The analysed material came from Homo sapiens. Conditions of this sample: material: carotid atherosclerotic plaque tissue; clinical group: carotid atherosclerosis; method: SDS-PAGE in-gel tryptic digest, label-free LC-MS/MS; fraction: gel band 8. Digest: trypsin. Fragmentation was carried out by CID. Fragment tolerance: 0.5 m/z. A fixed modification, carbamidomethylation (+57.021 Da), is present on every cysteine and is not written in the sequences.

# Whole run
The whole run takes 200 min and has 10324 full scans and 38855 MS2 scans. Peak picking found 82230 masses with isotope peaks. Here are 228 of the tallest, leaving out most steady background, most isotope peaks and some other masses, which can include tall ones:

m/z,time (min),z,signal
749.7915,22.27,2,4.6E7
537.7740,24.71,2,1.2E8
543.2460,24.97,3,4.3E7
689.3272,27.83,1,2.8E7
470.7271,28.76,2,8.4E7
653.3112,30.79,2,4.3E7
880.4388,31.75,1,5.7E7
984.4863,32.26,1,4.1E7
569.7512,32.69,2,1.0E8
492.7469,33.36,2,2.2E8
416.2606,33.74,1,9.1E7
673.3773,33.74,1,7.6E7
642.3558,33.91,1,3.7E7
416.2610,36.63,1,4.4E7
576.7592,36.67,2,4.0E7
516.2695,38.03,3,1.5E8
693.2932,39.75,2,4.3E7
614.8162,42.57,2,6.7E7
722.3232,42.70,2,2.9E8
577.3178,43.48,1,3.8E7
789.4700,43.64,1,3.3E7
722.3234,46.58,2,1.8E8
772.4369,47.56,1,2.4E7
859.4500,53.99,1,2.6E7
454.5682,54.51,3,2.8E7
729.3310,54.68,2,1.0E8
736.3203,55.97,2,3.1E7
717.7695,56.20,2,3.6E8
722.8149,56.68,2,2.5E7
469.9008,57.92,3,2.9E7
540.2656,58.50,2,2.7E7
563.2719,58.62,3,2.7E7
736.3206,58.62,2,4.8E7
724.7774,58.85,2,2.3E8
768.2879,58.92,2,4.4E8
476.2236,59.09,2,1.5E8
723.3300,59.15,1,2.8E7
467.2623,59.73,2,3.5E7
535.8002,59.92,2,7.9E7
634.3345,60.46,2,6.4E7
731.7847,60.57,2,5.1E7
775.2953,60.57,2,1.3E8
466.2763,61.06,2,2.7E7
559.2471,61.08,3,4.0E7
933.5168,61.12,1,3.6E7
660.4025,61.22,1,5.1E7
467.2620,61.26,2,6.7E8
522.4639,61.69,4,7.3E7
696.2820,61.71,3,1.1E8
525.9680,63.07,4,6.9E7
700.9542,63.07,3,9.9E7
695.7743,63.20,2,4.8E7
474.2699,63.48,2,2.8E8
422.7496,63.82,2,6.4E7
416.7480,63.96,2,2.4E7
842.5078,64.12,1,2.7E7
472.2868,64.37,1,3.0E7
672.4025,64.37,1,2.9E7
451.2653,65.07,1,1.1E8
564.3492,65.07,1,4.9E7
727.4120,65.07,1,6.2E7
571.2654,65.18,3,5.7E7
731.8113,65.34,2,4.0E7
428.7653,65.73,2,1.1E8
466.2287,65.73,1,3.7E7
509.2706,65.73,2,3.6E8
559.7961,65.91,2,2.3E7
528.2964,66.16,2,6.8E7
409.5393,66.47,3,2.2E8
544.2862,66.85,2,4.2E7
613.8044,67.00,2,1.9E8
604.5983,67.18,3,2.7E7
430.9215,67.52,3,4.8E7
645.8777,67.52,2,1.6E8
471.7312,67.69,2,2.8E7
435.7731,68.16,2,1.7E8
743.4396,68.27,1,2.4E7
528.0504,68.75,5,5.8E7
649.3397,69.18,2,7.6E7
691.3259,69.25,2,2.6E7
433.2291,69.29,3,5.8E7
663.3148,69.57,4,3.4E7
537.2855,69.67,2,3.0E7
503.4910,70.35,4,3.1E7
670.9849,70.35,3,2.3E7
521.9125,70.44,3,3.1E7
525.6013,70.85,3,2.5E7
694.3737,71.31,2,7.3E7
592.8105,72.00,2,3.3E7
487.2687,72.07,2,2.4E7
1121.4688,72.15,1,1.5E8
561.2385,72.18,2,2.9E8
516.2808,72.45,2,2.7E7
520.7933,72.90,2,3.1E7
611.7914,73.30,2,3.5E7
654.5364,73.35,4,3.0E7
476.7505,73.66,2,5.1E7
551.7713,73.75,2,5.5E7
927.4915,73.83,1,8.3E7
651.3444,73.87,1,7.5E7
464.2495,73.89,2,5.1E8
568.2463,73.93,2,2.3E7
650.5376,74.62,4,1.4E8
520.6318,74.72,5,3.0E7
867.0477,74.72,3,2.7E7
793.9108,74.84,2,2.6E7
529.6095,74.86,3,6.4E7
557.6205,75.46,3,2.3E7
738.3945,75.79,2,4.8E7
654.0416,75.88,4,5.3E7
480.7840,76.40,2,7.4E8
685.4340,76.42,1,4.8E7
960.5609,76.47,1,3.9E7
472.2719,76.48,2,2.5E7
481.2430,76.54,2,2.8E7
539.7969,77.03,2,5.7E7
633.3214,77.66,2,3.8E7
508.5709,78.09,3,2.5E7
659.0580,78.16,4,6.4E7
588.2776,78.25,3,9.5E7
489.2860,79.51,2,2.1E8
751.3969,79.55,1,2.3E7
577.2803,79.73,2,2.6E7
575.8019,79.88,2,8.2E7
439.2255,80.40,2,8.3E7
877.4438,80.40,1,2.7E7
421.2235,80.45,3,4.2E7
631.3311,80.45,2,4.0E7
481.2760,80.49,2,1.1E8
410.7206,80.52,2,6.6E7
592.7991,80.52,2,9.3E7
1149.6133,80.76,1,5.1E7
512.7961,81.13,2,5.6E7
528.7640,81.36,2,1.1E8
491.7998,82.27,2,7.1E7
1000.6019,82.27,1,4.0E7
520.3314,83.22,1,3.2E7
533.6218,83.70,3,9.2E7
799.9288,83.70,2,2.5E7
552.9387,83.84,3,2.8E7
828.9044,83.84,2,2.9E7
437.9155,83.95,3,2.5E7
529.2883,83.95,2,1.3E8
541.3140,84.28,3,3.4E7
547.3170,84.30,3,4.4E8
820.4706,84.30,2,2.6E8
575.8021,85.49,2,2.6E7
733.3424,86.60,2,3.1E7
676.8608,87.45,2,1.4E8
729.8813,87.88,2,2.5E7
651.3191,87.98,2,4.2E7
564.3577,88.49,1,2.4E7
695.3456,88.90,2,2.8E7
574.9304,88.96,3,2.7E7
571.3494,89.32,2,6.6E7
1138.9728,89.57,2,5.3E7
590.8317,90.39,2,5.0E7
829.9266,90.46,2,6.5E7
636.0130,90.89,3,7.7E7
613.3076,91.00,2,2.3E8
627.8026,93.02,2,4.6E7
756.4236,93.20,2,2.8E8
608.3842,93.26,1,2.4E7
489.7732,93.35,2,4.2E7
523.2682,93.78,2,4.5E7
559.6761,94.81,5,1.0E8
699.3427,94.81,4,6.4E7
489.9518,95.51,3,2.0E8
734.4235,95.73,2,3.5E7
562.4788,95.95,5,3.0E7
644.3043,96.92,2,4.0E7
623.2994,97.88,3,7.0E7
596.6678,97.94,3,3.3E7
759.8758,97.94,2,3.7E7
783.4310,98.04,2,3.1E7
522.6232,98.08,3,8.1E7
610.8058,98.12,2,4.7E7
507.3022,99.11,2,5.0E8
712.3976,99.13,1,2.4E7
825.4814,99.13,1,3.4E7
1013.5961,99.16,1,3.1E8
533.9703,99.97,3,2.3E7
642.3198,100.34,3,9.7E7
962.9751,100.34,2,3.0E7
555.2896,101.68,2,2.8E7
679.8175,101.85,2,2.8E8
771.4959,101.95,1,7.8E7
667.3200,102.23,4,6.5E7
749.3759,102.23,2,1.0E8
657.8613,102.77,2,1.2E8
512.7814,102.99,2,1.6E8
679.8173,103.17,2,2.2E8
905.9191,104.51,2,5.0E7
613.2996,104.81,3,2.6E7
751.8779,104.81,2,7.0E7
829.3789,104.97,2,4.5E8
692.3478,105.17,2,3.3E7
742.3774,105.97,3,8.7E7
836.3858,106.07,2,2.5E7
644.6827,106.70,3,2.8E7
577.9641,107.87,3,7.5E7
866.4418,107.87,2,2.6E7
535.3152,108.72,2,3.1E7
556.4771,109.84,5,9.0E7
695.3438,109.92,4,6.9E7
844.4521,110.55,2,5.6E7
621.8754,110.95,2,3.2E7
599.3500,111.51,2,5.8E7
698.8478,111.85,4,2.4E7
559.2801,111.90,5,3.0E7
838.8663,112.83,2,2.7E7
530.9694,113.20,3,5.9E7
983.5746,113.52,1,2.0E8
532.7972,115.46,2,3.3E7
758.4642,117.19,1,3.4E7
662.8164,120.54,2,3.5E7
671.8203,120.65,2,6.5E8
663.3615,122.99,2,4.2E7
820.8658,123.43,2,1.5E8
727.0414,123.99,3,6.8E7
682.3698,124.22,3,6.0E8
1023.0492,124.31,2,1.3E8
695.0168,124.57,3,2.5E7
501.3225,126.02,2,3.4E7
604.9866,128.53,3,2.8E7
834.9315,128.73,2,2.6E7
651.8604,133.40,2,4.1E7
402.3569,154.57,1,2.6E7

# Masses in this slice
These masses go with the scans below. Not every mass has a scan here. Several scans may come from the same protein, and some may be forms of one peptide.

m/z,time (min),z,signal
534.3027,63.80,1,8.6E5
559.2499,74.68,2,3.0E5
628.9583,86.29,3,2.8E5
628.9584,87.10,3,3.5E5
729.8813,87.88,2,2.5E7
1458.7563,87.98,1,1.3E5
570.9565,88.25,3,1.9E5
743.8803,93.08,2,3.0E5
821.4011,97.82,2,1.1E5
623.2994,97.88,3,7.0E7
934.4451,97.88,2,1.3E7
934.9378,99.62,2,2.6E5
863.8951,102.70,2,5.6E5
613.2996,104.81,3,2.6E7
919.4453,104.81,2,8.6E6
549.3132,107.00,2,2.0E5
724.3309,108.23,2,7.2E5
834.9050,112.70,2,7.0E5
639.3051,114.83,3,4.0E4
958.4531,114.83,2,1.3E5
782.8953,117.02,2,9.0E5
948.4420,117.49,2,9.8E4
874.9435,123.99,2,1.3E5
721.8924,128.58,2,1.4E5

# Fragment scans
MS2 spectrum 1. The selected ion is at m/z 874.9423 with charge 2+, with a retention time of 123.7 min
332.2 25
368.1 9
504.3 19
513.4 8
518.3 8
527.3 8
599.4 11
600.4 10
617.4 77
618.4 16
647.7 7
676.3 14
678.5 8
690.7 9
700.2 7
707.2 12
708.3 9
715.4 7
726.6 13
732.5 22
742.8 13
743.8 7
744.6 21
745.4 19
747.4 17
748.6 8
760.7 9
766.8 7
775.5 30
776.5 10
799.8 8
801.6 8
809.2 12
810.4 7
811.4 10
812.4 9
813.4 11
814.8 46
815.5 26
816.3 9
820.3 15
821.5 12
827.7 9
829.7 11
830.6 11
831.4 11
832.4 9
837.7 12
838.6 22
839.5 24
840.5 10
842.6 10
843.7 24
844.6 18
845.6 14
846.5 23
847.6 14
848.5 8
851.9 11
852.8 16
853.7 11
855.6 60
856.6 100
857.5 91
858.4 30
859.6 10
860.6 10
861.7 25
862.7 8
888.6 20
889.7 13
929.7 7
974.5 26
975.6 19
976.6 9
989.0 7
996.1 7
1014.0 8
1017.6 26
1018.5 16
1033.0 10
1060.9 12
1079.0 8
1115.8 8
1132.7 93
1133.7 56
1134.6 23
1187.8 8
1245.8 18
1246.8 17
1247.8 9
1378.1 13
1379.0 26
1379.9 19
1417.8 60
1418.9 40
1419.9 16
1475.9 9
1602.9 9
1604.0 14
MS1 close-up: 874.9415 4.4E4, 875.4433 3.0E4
Labelled peaks:
332.2	y3 +GQK
504.3	y5 +GD
617.4	y6 +L
732.5	y7 +D
974.5	y9 +LE
1187.8	y11 +NV
775.5	b6
888.6	b7 +L
1017.6	b8 +E
1132.7	b9 +D
1245.8	b10 +L
1417.8	b12 +GD
1602.9	b14 +GQ
599.4	y6-H2O
1115.8	b9-NH3
618.4	y6+i
776.5	b6+i
889.7	b7+i
975.6	y9+i
1018.5	b8+i
1133.7	b9+i
1246.8	b10+i
1418.9	b12+i
Call: RYT[Formyl]LNVLEDLGDGQK
P(correct): 45%
Other candidates: [Formyl]-RYTLNVLEDLGDGQK (prob. 30%); something unlisted (prob. 25%)
These differ only in where the modification sits.
From: Plastin-3 (PLS3, P13797), if the peptide is right

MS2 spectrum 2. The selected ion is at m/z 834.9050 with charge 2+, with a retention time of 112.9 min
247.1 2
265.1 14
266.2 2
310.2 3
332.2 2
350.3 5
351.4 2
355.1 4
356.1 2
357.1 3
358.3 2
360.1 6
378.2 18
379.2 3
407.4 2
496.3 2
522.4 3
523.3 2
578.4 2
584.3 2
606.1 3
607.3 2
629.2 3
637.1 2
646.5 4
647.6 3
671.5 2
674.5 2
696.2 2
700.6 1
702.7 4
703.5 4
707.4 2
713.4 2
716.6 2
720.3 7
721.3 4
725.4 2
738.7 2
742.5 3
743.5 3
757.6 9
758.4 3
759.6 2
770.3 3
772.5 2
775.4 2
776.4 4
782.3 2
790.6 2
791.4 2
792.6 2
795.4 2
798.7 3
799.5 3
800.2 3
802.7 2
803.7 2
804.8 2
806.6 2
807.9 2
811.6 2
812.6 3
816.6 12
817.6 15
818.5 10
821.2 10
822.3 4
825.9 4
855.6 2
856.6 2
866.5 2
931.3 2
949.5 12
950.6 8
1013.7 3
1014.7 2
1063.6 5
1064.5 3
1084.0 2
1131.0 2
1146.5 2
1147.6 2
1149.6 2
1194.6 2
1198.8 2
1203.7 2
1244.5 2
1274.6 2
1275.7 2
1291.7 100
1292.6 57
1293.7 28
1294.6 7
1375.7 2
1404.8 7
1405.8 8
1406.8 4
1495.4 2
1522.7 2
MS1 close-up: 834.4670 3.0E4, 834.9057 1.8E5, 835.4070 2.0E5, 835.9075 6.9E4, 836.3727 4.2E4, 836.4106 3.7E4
Labelled peaks:
522.4	y4
949.5	y8
1063.6	y9 +N
1194.6	y10 +M
1291.7	y11 +P
646.5	y11^2
1404.8	y12 +I
265.1	b2 +[Formyl]-HV
378.2	b3 +I
606.1	b5 +PM
817.6	b7 +NP
1522.7	b13
1274.6	y11-NH3
360.1	b3-H2O
703.5	b6-NH3
799.5	b7-H2O
1244.5	b11-H2O
350.3	a3
825.9	precursor-H2O^2
379.2	b3+i
607.3	b5+i
818.5	b7+i
950.6	y8+i
1064.5	y9+i
1275.7	y11-NH3+i
1292.6	y11+i
Call: [Formyl]-HVIPMNPNTDDLFK
P(correct): 65%
Other candidates: something unlisted (prob. 35%)
From: Plastin-3 (PLS3, P13797), if the peptide is right

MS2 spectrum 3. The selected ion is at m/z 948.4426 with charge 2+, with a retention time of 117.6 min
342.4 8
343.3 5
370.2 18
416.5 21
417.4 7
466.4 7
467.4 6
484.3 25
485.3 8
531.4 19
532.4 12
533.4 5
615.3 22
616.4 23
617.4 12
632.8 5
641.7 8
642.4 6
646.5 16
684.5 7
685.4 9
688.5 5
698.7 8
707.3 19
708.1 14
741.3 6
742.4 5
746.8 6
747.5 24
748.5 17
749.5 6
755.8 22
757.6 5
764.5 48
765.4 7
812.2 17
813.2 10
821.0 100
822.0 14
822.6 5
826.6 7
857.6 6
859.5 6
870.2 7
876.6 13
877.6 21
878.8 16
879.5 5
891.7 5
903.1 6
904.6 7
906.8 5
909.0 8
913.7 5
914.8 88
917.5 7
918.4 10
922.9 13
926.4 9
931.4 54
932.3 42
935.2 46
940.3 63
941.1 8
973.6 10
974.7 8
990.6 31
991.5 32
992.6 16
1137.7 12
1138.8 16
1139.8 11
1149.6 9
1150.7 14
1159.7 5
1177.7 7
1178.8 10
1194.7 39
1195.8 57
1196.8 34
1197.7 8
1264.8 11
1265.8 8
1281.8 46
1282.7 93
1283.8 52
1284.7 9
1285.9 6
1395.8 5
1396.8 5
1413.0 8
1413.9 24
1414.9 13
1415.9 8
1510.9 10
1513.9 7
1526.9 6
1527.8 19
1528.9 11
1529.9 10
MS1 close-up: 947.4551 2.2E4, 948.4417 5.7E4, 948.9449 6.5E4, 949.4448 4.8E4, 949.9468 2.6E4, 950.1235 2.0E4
Labelled peaks:
416.5	y3 +LKR
531.4	y4 +D
646.5	y5 +D
747.5	y6 +T
876.6	y7 +E
990.6	y8 +N
1137.7	y9 +F
1194.7	y10 +G
1281.8	y11 +S
641.7	y11^2
1526.9	y13 +NM
370.2	b3 +[Formyl]-IDI
484.3	b4 +N
615.3	b5 +M
1149.6	b10
859.5	y7-NH3
973.6	y8-NH3
1177.7	y10-NH3
466.4	b4-H2O
684.5	b6-H2O
685.4	b6-NH3
342.4	a3
417.4	y3+i
485.3	b4+i
Call: [Formyl]-IDINMSGFNETDDLKR
P(correct): 80%
Other candidates: something unlisted (prob. 20%)
From: Plastin-3 (PLS3, P13797), if the peptide is right

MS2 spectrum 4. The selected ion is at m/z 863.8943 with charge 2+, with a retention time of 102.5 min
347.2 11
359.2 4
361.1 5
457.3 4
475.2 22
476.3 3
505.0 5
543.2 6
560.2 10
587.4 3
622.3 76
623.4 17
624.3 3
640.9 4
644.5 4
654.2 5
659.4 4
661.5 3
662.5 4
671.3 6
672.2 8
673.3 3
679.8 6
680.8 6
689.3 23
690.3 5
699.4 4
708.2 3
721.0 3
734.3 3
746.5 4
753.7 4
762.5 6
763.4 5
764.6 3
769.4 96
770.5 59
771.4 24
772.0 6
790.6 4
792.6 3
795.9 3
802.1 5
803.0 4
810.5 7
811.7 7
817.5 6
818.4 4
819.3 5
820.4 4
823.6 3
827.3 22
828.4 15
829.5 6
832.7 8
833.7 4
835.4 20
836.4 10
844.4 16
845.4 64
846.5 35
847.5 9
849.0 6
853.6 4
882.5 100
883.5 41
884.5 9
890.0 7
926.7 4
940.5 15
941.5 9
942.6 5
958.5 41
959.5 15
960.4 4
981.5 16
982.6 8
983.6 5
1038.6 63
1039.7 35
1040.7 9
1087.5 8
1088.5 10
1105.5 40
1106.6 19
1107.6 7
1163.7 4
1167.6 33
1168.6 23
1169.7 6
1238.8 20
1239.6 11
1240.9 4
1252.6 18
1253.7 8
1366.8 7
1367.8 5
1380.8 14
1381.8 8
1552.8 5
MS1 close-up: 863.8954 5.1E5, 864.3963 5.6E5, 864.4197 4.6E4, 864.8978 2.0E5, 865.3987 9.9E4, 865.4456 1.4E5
Labelled peaks:
347.2	y3 +GDR
475.2	y4 +Q
622.3	y5 +F
769.4	y6 +F
882.5	y7 +L
981.5	y8 +V
1038.6	y9 +G
1167.6	y10 +E
1238.8	y11 +A
1366.8	y12 +Q
835.4	y14^2 +E[Methyl]C
361.1	b3 +GE[Methyl]C
560.2	b5 +QA
689.3	b6 +E
845.4	b8 +GV
958.5	b9 +L
1105.5	b10 +F
1252.6	b11 +F
1380.8	b12 +Q
1552.8	b14 +GD
457.3	y4-H2O
543.2	b5-NH3
671.3	b6-H2O
672.2	b6-NH3
827.3	b8-H2O
940.5	b9-H2O
1087.5	b10-H2O
1088.5	b10-NH3
476.3	y4+i
623.4	y5+i
673.3	b6-NH3+i
690.3	b6+i
770.5	y6+i
846.5	b8+i
883.5	y7+i
941.5	b9-H2O+i
959.5	b9+i
982.6	y8+i
1039.7	y9+i
1106.6	b10+i
1168.6	y10+i
1239.6	y11+i
1253.7	b11+i
1367.8	y12+i
1381.8	b12+i
Call: GE[Methyl]CQAEGVLFFQGDR
P(correct): 90%
From: Hemopexin (HPX, P02790)

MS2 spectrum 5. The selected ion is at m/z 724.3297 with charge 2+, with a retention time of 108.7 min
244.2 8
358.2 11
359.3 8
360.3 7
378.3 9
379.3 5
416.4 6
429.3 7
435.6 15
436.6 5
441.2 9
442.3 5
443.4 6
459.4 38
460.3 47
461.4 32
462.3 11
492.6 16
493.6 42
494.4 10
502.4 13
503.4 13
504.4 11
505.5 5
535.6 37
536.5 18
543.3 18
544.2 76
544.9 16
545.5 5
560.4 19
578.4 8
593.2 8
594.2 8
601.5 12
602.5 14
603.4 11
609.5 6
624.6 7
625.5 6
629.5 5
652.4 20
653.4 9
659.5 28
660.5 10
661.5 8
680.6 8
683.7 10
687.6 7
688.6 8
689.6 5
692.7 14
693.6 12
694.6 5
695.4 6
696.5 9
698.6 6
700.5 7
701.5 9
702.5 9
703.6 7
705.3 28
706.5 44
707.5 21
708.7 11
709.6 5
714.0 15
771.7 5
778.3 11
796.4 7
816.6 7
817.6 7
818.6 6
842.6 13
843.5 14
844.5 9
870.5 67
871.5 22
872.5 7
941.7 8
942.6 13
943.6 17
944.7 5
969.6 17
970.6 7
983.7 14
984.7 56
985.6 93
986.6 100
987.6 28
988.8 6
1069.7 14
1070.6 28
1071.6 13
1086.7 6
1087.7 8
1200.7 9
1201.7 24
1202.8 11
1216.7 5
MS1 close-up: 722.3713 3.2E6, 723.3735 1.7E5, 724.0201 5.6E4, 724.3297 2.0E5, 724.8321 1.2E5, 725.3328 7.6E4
Labelled peaks:
379.3	y3 +M[Oxidation]GR
652.4	y5 +CL
870.5	y7 +FA
969.6	y8 +V
1070.6	y9 +T
1201.7	y10 +M
601.5	y10^2
378.3	b3 +M[Oxidation]VM
578.4	b5 +TV
796.4	b7 +FA
1069.7	b9 +CL
1216.7	b10 +M[Oxidation]
560.4	b5-H2O
653.4	y5+i
871.5	y7+i
970.6	y8+i
1071.6	y9+i
1202.8	y10+i
Call: M[Oxidation]VMTVFACLM[Oxidation]GR
P(correct): 90%
Other candidates: MVM[Oxidation]TVFACLM[Oxidation]GR (prob. 10%)
These differ only in where the modification sits.
From: Plastin-3 (PLS3, P13797)

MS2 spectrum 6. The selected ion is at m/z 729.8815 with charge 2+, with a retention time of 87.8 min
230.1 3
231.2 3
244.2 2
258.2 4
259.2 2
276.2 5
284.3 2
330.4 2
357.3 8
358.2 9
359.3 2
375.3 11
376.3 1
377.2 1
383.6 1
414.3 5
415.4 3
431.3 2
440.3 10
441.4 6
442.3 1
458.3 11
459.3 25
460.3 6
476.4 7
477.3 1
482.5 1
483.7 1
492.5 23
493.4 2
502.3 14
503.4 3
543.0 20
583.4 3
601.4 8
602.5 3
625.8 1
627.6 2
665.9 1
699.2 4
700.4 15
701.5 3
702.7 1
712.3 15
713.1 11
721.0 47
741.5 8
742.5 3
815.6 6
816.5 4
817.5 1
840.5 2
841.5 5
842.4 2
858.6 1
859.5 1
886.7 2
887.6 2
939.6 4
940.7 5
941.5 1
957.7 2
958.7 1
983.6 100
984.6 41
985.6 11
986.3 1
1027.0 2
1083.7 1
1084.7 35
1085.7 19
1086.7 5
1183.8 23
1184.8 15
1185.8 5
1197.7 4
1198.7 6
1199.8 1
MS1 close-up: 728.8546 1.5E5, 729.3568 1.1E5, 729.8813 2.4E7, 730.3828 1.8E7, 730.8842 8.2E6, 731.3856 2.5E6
Labelled peaks:
244.2	y2 +PK
415.4	y4 +GN
502.3	y5 +S
601.4	y6 +V
700.4	y7 +V
815.6	y8 +D
886.7	y9 +A
983.6	y10 +P
492.5	y10^2
1084.7	y11 +T
543.0	y11^2
1183.8	y12 +V
276.2	b2 +QF
375.3	b3 +V
476.4	b4 +T
858.6	b8
957.7	b9 +V
258.2	b2-H2O
357.3	b3-H2O
458.3	b4-H2O
459.3	b4-NH3
741.5	b7-H2O
841.5	b8-NH3
939.6	b9-H2O
940.7	b9-NH3
1197.7	b12-H2O
1198.7	b12-NH3
358.2	b3-NH3 or y3
721.0	precursor-H2O^2
376.3	b3+i
460.3	b4-NH3+i
477.3	b4+i
503.4	y5+i
602.5	y6+i
701.5	y7+i
816.5	y8+i
842.4	b8-NH3+i
941.5	b9-NH3+i
958.7	b9+i
984.6	y10+i
1085.7	y11+i
1184.8	y12+i
1199.8	b12-NH3+i
Call: QFVTPADVVSGNPK
P(correct): 99%
From: Plastin-3 (PLS3, P13797) (or a close relative)

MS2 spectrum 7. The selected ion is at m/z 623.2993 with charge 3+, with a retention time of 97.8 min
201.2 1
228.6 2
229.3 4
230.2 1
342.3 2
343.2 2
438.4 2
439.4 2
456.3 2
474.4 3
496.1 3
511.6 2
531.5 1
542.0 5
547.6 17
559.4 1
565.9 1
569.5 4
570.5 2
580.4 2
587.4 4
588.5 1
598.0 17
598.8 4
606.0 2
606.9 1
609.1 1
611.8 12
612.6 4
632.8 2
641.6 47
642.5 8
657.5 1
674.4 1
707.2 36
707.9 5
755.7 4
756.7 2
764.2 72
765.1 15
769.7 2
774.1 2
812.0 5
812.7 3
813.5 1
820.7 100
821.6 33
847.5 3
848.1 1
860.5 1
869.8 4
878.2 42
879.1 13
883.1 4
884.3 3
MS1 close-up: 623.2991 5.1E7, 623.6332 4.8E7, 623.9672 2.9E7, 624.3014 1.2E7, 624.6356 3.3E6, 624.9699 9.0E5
Labelled peaks:
496.1	y8^2
598.0	y10^2 +GF
641.6	y11^2 +S
707.2	y12^2 +M
764.2	y13^2 +N
820.7	y14^2 +I
547.6	y14^3
878.2	y15^2 +D
229.3	b2 +ID
342.3	b3 +I
456.3	b4 +N
587.4	b5 +M
611.8	b11^2
847.5	b15^2
588.5	b5+i
Call: IDINMSGFNETDDLKR
P(correct): 99%
From: Plastin-3 (PLS3, P13797)

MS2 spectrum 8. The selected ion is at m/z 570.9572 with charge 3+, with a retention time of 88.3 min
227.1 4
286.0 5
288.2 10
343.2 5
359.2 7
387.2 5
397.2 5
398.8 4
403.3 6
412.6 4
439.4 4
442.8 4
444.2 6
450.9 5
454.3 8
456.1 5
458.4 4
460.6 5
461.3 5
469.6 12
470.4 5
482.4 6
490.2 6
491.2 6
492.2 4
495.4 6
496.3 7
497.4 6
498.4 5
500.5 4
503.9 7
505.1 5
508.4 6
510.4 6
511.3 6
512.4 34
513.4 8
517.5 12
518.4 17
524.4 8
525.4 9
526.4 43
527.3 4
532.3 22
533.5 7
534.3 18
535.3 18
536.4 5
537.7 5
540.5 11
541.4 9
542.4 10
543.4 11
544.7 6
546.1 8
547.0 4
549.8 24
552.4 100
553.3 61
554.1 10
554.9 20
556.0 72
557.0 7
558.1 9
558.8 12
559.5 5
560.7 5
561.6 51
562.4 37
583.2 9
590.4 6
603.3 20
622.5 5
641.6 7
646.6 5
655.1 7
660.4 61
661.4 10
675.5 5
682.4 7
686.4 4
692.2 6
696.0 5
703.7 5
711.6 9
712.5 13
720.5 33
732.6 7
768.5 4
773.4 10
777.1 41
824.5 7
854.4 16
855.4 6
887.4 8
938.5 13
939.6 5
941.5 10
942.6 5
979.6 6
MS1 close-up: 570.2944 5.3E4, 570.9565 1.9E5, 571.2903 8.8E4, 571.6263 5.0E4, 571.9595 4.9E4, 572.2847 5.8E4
Labelled peaks:
288.2	y2 +LR
403.3	y3 +D
532.3	y4 +E
603.3	y5 +A
660.4	y6 +G
773.4	y7 +I
887.4	y8 +N
543.4	y10^2 +VV
720.5	y13^2 +GCH
777.1	y14^2 +I
824.5	b8
938.5	b9 +N
469.6	b9^2
526.4	b10^2 +I
554.9	b11^2 +G
712.5	b14^2 +AED
534.3	y10-H2O^2
517.5	b10-H2O^2
661.4	y6+i
939.6	b9+i
Call: SAIGCHVVNIGAEDLR
P(correct): 99%
From: Plastin-3 (PLS3, P13797)

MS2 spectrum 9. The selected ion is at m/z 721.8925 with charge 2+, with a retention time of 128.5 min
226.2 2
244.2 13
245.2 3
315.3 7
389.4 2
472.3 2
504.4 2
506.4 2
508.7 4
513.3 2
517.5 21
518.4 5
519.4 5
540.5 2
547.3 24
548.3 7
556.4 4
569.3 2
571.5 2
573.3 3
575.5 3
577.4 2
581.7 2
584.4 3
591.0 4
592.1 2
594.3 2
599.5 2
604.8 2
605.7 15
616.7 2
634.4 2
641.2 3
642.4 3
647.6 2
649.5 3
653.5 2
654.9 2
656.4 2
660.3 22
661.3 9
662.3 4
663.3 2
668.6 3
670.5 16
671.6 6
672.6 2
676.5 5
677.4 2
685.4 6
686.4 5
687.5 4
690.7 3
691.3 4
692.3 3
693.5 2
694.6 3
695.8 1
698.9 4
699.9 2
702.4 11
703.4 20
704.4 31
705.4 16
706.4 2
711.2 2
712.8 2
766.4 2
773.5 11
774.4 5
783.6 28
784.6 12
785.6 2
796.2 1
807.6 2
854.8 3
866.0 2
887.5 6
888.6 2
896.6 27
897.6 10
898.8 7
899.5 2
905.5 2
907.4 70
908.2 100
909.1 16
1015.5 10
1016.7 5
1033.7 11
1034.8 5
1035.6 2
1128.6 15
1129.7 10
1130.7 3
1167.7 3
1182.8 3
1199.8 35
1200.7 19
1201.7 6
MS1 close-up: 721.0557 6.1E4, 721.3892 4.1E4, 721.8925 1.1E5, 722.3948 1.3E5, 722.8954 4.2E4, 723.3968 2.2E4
Labelled peaks:
244.2	y2 +PK
315.3	y3 +A
556.4	y5 +QI
670.5	y6 +N
783.6	y7 +L
896.6	y8 +L
1033.7	y9 +H
517.5	y9^2
591.0	y10^2 +F
547.3	b4
660.3	b5 +L
773.5	b6 +L
887.5	b7 +N
1015.5	b8 +Q
1128.6	b9 +I
1199.8	b10 +A
548.3	b4+i
661.3	b5+i
671.6	y6+i
774.4	b6+i
784.6	y7+i
888.6	b7+i
897.6	y8+i
1034.8	y9+i
1129.7	b9+i
1200.7	b10+i
Call: [Formyl]-AYFHLLNQIAPK
P(correct): 80%
Other candidates: something unlisted (prob. 20%)
From: Plastin-3 (PLS3, P13797) (or a close relative), if the peptide is right

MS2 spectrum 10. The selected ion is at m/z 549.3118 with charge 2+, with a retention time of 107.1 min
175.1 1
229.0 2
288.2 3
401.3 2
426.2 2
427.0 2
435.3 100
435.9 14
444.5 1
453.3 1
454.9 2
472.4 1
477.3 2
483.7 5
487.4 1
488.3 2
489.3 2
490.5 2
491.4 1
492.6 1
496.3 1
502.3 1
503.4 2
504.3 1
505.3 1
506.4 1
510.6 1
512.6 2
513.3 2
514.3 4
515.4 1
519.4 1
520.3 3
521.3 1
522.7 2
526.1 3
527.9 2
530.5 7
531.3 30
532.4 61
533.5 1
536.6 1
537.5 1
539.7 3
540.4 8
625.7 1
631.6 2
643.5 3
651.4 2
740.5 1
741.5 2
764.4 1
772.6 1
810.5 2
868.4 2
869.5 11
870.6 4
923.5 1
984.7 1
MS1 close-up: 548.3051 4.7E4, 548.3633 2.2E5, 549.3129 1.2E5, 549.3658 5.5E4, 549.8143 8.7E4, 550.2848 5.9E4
Labelled peaks:
288.2	y2 +LR
401.3	y3 +L
514.3	y4 +L
643.5	y5 +E
869.5	y7 +PE
435.3	y7^2
229.0	b2 +LS[Formyl]
483.7	y8-H2O^2
540.4	precursor-H2O^2
515.4	y4+i
870.6	y7+i
Call: LS[Formyl]PEELLLR
P(correct): 75%
Other candidates: [Formyl]-LSPEELLLR (prob. 15%)
These differ only in where the modification sits.
From: Plastin-3 (PLS3, P13797) (or a close relative)

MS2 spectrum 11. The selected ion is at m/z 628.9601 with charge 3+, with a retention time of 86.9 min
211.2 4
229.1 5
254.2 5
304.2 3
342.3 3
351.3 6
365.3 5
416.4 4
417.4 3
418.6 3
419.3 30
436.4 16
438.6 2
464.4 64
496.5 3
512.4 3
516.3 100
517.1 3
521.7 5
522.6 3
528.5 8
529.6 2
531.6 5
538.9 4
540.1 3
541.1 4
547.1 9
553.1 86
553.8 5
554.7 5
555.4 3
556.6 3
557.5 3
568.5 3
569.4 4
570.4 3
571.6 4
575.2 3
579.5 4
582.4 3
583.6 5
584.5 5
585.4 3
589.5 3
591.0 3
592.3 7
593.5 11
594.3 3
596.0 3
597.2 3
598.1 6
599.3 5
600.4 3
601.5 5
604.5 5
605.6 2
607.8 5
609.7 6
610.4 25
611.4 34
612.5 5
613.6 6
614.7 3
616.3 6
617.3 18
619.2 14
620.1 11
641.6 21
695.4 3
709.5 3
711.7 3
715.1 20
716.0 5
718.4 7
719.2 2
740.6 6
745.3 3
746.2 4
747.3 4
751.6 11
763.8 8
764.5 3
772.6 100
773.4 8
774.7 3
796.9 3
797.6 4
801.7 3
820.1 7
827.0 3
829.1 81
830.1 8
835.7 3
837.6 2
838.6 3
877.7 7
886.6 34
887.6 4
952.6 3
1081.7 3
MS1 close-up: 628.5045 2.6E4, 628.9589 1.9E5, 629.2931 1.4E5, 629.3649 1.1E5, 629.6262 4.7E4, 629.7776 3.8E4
Compared with scan 7, this peptide measures about 16.98 Da heavier. Shared peaks include scan 7's b2, b3 and y11^2. Shifted by that mass, divided by the ion's charge: that scan's y13^2 to 772.6, y14^2 to 829.1, y14^3 to 553.1, y15^2 to 886.6.
Labelled peaks:
416.4	y3 +LKR
641.6	y11^2
715.1	y12^2 +M[Oxidation]
772.6	y13^2 +N
829.1	y14^2 +I
553.1	y14^3
886.6	y15^2 +D
229.1	b2 +ID
342.3	b3 +I
547.1	y14-H2O^3
611.4	b11-H2O^2
763.8	y13-H2O^2 or y13-NH3^2
Call: IDINM[Oxidation]SGFN[Deamidated]ETDDLKR
P(correct): 55%
Other candidates: IDIN[Deamidated]M[Oxidation]SGFNETDDLKR (prob. 40%)
These differ only in where the modification sits.
From: Plastin-3 (PLS3, P13797)

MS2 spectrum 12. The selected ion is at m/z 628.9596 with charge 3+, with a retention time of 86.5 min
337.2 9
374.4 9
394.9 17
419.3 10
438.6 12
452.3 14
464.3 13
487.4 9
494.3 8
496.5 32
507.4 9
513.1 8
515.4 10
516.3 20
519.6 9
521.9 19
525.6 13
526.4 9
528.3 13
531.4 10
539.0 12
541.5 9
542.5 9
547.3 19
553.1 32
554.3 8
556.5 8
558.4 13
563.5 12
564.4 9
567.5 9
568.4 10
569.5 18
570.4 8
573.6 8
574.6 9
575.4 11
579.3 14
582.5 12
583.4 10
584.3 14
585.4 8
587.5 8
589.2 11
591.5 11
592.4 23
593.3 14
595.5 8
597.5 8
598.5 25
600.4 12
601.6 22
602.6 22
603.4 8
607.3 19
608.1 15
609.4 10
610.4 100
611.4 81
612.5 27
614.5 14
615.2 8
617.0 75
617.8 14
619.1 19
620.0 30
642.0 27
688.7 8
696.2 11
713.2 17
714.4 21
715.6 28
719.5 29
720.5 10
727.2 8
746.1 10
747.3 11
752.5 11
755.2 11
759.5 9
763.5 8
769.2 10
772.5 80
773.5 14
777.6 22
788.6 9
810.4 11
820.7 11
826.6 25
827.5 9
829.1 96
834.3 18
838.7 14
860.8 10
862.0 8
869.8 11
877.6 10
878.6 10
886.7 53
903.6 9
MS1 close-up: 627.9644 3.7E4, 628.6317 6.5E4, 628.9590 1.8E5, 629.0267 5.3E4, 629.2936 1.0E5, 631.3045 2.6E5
Compared with scan 7, the neutral mass is about 16.98 Da heavier. The peaks in common include that scan's y8^2, y10^2 and y11^2. Shifted by that mass, divided by the ion's charge: scan 7's b11^2 to 620.0, y12^2 to 715.6, y13^2 to 772.5, y14^2 to 829.1, y14^3 to 553.1.
Labelled peaks:
531.4	y4
496.5	y8^2
598.5	y10^2 +GF
642.0	y11^2 +S
715.6	y12^2 +M[Oxidation]
772.5	y13^2 +N
829.1	y14^2 +I
553.1	y14^3
886.7	y15^2 +D
603.4	b5
620.0	b11^2
747.3	y6 or b7
Call: IDINM[Oxidation]SGFN[Deamidated]ETDDLKR
P(correct): 90%
From: Plastin-3 (PLS3, P13797)

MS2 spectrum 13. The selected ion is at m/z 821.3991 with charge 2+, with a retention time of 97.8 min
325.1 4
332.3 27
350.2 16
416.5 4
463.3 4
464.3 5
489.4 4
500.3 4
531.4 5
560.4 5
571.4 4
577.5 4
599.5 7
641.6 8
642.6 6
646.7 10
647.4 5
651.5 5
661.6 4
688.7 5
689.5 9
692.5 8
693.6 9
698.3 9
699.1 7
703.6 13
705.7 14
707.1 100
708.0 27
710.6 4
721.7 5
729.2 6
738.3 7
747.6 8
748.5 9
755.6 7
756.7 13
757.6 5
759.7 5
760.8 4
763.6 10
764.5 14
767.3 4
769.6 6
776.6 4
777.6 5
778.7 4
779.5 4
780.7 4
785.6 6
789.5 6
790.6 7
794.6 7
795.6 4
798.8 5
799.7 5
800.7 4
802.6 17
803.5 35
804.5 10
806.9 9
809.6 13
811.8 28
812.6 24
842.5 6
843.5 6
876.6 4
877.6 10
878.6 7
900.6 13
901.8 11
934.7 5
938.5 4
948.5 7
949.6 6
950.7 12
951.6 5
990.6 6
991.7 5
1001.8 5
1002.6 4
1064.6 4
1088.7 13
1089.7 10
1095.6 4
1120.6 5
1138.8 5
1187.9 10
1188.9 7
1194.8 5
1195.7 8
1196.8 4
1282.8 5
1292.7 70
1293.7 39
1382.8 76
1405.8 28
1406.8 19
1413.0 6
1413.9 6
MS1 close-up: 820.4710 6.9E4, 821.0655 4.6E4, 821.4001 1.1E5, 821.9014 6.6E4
Labelled peaks:
738.3	y6
1064.6	y9 +N[Deamidated]PN
1195.7	y10 +M
1292.7	y11 +P
1405.8	y12 +I
703.6	y12^2
350.2	b3 +HVI
693.6	b6 +PMN[Deamidated]
790.6	b7 +P
1120.6	b10 +NTD
748.5	b13^2 +DLF
332.3	b3-H2O
560.4	b5-H2O
1196.8	y10+i
1293.7	y11+i
1406.8	y12+i
Call: HVIPMN[Deamidated]PNTDDLFK
P(correct): 55%
Other candidates: HVIPMNPN[Deamidated]TDDLFK (prob. 40%)
These differ only in where the modification sits.
From: Plastin-3 (PLS3, P13797)

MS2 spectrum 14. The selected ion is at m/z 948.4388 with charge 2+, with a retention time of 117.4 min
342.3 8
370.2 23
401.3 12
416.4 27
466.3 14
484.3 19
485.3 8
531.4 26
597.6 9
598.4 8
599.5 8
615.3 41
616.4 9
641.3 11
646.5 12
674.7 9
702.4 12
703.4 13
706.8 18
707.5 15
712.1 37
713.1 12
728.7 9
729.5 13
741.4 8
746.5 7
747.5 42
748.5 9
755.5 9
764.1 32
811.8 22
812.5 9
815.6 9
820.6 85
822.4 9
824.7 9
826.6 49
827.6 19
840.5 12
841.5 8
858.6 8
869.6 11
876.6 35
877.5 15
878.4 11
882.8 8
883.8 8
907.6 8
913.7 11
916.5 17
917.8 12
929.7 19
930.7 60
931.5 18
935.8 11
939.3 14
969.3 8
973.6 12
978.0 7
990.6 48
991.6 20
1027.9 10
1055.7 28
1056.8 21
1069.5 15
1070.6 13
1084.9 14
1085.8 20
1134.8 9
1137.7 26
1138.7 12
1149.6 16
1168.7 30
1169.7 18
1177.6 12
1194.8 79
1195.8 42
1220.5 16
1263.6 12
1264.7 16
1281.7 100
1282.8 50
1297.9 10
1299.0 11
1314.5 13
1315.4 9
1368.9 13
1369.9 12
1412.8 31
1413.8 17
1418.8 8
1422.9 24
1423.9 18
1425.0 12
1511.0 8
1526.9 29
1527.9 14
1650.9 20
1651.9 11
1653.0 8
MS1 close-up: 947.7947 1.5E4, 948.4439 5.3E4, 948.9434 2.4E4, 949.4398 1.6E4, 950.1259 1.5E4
Relative to scan 7, the neutral mass is about 27.99 Da heavier. Shared peaks include scan 7's y13^2 and y14^2. Shifted by that mass: scan 7's b3 to 370.2, b4 to 484.3, b5 to 615.3.
Labelled peaks:
416.4	y3 +LKR
531.4	y4 +D
646.5	y5 +D
747.5	y6 +T
876.6	y7 +E
990.6	y8 +N
1137.7	y9 +F
1194.8	y10 +G
1281.7	y11 +S
1412.8	y12 +M
1526.9	y13 +N
764.1	y13^2
820.6	y14^2 +I
370.2	b3 +[Formyl]-IDI
484.3	b4 +N
615.3	b5 +M
702.4	b6 +S
1149.6	b10
729.5	y6-H2O
1264.7	y11-NH3
466.3	b4-H2O
741.4	b7-H2O
342.3	a3
485.3	b4+i
616.4	b5+i
748.5	y6+i
877.5	y7+i
991.6	y8+i
1138.7	y9+i
1195.8	y10+i
1282.8	y11+i
1413.8	y12+i
1527.9	y13+i
Call: [Formyl]-IDINMSGFNETDDLKR
P(correct): 90%
From: Plastin-3 (PLS3, P13797)

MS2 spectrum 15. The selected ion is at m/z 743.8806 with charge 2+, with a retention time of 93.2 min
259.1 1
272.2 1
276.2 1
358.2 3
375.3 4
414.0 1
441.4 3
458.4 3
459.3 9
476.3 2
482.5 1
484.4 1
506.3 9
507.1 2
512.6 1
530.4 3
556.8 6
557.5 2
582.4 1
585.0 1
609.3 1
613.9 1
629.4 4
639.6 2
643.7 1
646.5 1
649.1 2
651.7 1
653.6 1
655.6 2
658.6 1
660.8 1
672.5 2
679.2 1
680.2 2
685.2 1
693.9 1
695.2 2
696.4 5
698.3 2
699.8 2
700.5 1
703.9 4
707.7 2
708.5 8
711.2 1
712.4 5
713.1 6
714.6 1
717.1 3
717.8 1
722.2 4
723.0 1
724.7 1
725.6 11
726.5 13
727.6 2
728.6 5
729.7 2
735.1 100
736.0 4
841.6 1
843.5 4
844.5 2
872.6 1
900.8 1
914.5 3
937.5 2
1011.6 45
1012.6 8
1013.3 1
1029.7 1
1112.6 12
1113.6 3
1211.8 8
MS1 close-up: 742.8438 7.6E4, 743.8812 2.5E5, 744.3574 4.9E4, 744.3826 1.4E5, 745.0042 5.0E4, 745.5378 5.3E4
Against scan 6, the neutral mass is about 28.00 Da heavier. The peaks in common include that scan's b3. Shifted by that mass: that scan's y5 to 530.4, y6 to 629.4, y7 to 728.6, y8 to 843.5, y9 to 914.5.
Labelled peaks:
530.4	y5
629.4	y6 +V
728.6	y7 +V
843.5	y8 +D
914.5	y9 +A
1011.6	y10 +P
506.3	y10^2
1112.6	y11 +T
556.8	y11^2
1211.8	y12 +V
375.3	b3 +QFV
458.4	b4-H2O
459.3	b4-NH3
735.1	precursor-H2O^2
729.7	y7+i
844.5	y8+i
1012.6	y10+i
1113.6	y11+i
Call: QFVTPADVVS[Formyl]GNPK
P(correct): 80%
Other candidates: something unlisted (prob. 20%)
From: Plastin-3 (PLS3, P13797) (or a close relative), if the peptide is right

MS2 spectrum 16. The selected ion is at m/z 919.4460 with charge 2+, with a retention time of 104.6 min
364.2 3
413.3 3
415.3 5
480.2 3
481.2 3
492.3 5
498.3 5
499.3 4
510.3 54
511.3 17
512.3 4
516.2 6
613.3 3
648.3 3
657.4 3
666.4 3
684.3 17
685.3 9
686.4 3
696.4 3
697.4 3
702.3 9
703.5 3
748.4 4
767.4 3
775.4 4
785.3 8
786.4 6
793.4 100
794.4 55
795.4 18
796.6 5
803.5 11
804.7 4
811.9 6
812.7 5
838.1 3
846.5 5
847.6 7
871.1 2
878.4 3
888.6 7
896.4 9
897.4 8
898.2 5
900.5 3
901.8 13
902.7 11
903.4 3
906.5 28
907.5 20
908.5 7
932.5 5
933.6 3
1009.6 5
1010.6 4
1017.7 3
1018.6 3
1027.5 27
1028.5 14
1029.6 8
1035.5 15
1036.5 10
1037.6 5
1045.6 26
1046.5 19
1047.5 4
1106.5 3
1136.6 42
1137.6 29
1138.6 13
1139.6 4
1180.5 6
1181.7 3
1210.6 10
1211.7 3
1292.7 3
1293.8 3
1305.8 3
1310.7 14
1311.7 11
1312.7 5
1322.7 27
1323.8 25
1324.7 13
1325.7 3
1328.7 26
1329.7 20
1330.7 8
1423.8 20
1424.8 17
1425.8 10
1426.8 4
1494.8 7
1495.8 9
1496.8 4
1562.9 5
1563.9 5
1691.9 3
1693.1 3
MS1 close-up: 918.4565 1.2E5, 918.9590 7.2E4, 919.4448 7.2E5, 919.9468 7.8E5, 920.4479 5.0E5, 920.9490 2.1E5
Labelled peaks:
413.3	y3 +HEK
510.3	y4 +P
696.4	y5 +W
793.4	y6 +P
906.5	y7 +L
1035.5	y8 +E
1136.6	y9 +T
1322.7	y10 +W
1423.8	y11 +T
1494.8	y12 +A
811.9	y13^2 +Q
415.3	b5
516.2	b6 +T
702.3	b7 +W
932.5	b9 +TE
1045.6	b10 +L
1328.7	b12 +PW
1562.9	b14 +PH
1691.9	b15 +E
492.3	y4-H2O
888.6	y7-H2O
498.3	b6-H2O
684.3	b7-H2O
1027.5	b10-H2O
1310.7	b12-H2O
511.3	y4+i
703.5	b7+i
794.4	y6+i
907.5	y7+i
933.6	b9+i
1036.5	y8+i
1046.5	b10+i
1137.6	y9+i
1311.7	b12-H2O+i
1323.8	y10+i
1329.7	b12+i
1424.8	y11+i
1563.9	b14+i
Call: SGAQATWTELPWPHEK
P(correct): 99%
From: Hemopexin (HPX, P02790)

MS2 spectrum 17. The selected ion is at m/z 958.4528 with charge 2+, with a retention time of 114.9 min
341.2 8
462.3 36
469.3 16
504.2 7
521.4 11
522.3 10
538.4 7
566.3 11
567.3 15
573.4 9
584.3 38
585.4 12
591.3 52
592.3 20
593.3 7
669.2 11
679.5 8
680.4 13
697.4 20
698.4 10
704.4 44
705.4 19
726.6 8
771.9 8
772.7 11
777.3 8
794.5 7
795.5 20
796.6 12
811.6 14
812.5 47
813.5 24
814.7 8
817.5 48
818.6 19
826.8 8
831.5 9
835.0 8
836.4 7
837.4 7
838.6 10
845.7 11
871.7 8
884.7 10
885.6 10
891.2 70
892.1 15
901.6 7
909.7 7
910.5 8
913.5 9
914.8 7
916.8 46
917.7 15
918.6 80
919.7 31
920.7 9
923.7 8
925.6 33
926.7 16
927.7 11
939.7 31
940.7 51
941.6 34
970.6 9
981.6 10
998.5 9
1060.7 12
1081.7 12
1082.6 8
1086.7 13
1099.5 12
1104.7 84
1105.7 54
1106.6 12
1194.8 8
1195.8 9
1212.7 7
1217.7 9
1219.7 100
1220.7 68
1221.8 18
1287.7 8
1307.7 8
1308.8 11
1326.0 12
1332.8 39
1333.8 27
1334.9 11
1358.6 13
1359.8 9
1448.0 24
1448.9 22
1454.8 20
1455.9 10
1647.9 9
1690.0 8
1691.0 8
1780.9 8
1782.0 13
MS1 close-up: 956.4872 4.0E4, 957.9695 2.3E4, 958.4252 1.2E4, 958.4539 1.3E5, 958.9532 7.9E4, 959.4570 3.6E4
Labelled peaks:
462.3	y4
591.3	y5 +E
704.4	y6 +L
817.5	y7 +L
918.6	y8 +T
1104.7	y9 +W
1219.7	y10 +D
1332.8	y11 +I
1690.0	y14 +NQD
845.7	y14^2
341.2	b3 +PEN
469.3	b4 +Q
584.3	b5 +D
697.4	b6 +I
812.5	b7 +D
998.5	b8 +W
1099.5	b9 +T
1212.7	b10 +L
1454.8	b12 +LE
573.4	y5-H2O
901.6	y8-NH3
1086.7	y9-H2O
836.4	y14-H2O^2
566.3	b5-H2O
567.3	b5-NH3
679.5	b6-H2O
680.4	b6-NH3
794.5	b7-H2O
981.6	b8-NH3
1307.7	b11-H2O
1308.8	b11-NH3
970.6	a8
585.4	b5+i
592.3	y5+i
698.4	b6+i
705.4	y6+i
813.5	b7+i
818.6	y7+i
919.7	y8+i
1105.7	y9+i
1220.7	y10+i
1333.8	y11+i
1455.9	b12+i
1691.0	y14+i
Call: PENQDIDWTLLEGETR
P(correct): 99%
From: Plastin-3 (PLS3, P13797)

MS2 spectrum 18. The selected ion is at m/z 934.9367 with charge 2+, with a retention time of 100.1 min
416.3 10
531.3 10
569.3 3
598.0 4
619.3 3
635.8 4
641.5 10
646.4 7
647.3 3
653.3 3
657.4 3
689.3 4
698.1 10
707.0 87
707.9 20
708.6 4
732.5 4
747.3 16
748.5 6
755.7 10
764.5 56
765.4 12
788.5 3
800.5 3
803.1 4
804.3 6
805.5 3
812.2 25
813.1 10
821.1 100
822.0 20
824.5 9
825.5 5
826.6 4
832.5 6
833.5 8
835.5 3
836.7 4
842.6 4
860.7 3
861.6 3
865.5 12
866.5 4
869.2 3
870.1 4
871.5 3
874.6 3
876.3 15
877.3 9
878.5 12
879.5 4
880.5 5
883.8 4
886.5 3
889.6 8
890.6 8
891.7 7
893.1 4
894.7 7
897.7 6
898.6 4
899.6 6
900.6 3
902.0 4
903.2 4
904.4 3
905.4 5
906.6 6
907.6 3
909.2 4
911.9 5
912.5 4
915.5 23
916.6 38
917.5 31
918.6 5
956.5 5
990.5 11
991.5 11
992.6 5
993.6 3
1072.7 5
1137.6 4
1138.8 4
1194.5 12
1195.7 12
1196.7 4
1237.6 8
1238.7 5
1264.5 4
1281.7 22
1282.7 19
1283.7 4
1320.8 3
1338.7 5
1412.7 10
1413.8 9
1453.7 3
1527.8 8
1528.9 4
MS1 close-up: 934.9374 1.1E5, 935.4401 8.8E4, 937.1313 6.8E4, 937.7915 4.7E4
Compared with scan 7, this peptide measures about 0.98 Da heavier. Shared peaks include that scan's y11^2, y12^2, y13^2, y14^2 and y15^2.
Labelled peaks:
416.3	y3 +LKR
531.3	y4 +D
646.4	y5 +D
747.3	y6 +T
876.3	y7 +E
990.5	y8 +N
1137.6	y9 +F
1194.5	y10 +G
1281.7	y11 +S
641.5	y11^2
1412.7	y12 +M
707.0	y12^2
764.5	y13^2 +N[Deamidated]
821.1	y14^2 +I
878.5	y15^2 +D
732.5	b7
1338.7	b12
1453.7	b13 +D
657.4	b6-H2O
748.5	y6+i
877.3	y7+i
1282.7	y11+i
1413.8	y12+i
Call: IDIN[Deamidated]MSGFNETDDLKR
P(correct): 98%
From: Plastin-3 (PLS3, P13797)

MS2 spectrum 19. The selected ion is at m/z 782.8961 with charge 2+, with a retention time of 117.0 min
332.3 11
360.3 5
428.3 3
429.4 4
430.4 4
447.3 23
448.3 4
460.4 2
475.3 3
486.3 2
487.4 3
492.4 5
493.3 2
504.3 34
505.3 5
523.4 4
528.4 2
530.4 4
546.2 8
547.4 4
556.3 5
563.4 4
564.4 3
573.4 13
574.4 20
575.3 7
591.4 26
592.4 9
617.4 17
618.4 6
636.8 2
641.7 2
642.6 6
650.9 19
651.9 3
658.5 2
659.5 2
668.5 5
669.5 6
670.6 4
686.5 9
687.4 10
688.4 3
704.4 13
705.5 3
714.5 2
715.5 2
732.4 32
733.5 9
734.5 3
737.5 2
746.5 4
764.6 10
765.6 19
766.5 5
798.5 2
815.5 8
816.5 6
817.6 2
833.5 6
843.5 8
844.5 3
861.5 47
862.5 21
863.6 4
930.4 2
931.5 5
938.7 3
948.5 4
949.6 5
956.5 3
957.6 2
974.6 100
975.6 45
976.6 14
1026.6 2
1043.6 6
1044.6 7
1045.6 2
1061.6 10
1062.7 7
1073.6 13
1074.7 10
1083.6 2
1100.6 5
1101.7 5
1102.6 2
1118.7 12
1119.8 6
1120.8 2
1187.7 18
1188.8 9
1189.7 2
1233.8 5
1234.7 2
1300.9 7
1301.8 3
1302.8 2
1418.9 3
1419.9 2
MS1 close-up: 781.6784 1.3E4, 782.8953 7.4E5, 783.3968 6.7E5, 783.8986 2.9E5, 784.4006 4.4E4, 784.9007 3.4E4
Labelled peaks:
332.3	y3 +GQK
447.3	y4 +D
504.3	y5 +G
617.4	y6 +L
732.4	y7 +D
861.5	y8 +E
974.6	y9 +L
1073.6	y10 +V
1187.7	y11 +N
650.9	y12^2 +L
492.4	b4
591.4	b5 +V
704.4	b6 +L
833.5	b7 +E
948.5	b8 +D
1061.6	b9 +L
1118.7	b10 +G
1418.9	b13 +DGQ
429.4	y4-H2O
430.4	y4-NH3
486.3	y5-H2O
843.5	y8-H2O
956.5	y9-H2O
360.3	b3-H2O
475.3	b4-NH3
573.4	b5-H2O
574.4	b5-NH3
686.5	b6-H2O
687.4	b6-NH3
815.5	b7-H2O
931.5	b8-NH3
1043.6	b9-H2O
1044.6	b9-NH3
1100.6	b10-H2O
563.4	a5
448.3	y4+i
493.3	b4+i
505.3	y5+i
575.3	b5-NH3+i
592.4	b5+i
618.4	y6+i
688.4	b6-NH3+i
705.5	b6+i
733.5	y7+i
862.5	y8+i
975.6	y9+i
1045.6	b9-NH3+i
1062.7	b9+i
1074.7	y10+i
1119.8	b10+i
1188.8	y11+i
1419.9	b13+i
Call: YTLNVLEDLGDGQK
P(correct): 99%
From: Plastin-3 (PLS3, P13797)

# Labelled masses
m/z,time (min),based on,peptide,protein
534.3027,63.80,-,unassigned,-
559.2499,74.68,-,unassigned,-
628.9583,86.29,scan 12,IDINM[Oxidation]SGFN[Deamidated]ETDDLKR,PLS3
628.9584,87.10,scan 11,IDINM[Oxidation]SGFN[Deamidated]ETDDLKR (site uncertain),PLS3
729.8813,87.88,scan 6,QFVTPADVVSGNPK,PLS3 (or a close relative)
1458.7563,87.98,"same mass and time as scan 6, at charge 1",QFVTPADVVSGNPK,PLS3 (or a close relative)
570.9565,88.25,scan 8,SAIGCHVVNIGAEDLR,PLS3
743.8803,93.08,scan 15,QFVTPADVVS[Formyl]GNPK (uncertain),"PLS3 (or a close relative), if the peptide is right"
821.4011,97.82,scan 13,HVIPMN[Deamidated]PNTDDLFK (site uncertain),PLS3
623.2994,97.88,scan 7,IDINMSGFNETDDLKR,PLS3
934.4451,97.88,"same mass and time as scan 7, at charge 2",IDINMSGFNETDDLKR,PLS3
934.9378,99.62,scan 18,IDIN[Deamidated]MSGFNETDDLKR,PLS3
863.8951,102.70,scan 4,GE[Methyl]CQAEGVLFFQGDR,HPX
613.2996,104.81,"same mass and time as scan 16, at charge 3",SGAQATWTELPWPHEK,HPX
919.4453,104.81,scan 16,SGAQATWTELPWPHEK,HPX
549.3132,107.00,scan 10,LS[Formyl]PEELLLR (site uncertain),PLS3 (or a close relative)
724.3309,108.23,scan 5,M[Oxidation]VMTVFACLM[Oxidation]GR (site uncertain),PLS3
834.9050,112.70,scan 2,[Formyl]-HVIPMNPNTDDLFK (uncertain),"PLS3, if the peptide is right"
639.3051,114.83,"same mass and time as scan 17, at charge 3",PENQDIDWTLLEGETR,PLS3
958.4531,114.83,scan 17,PENQDIDWTLLEGETR,PLS3
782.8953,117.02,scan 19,YTLNVLEDLGDGQK,PLS3
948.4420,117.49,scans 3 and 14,[Formyl]-IDINMSGFNETDDLKR,PLS3
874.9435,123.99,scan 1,RYT[Formyl]LNVLEDLGDGQK (only a guess),"PLS3, if the peptide is right"
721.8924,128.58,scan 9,[Formyl]-AYFHLLNQIAPK (uncertain),"PLS3 (or a close relative), if the peptide is right"

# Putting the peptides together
- Scans 4 and 16: 2 peptides of Hemopexin (HPX, P02790). These scans cover residues 152-166 and 387-402 of its 462 residues.
- Scans 5, 6, 7, 8, 10, 11, 12, 13, 14, 17, 18 and 19: 8 peptides of Plastin-3 (PLS3, P13797). These scans cover residues 145-158, 205-220, 267-275, 321-336, 351-364, 383-398, 505-518 and 614-625 of its 630 residues. 2 of the peptides could also come from a close relative. Scans 1, 2, 3, 9 and 15 may belong here too.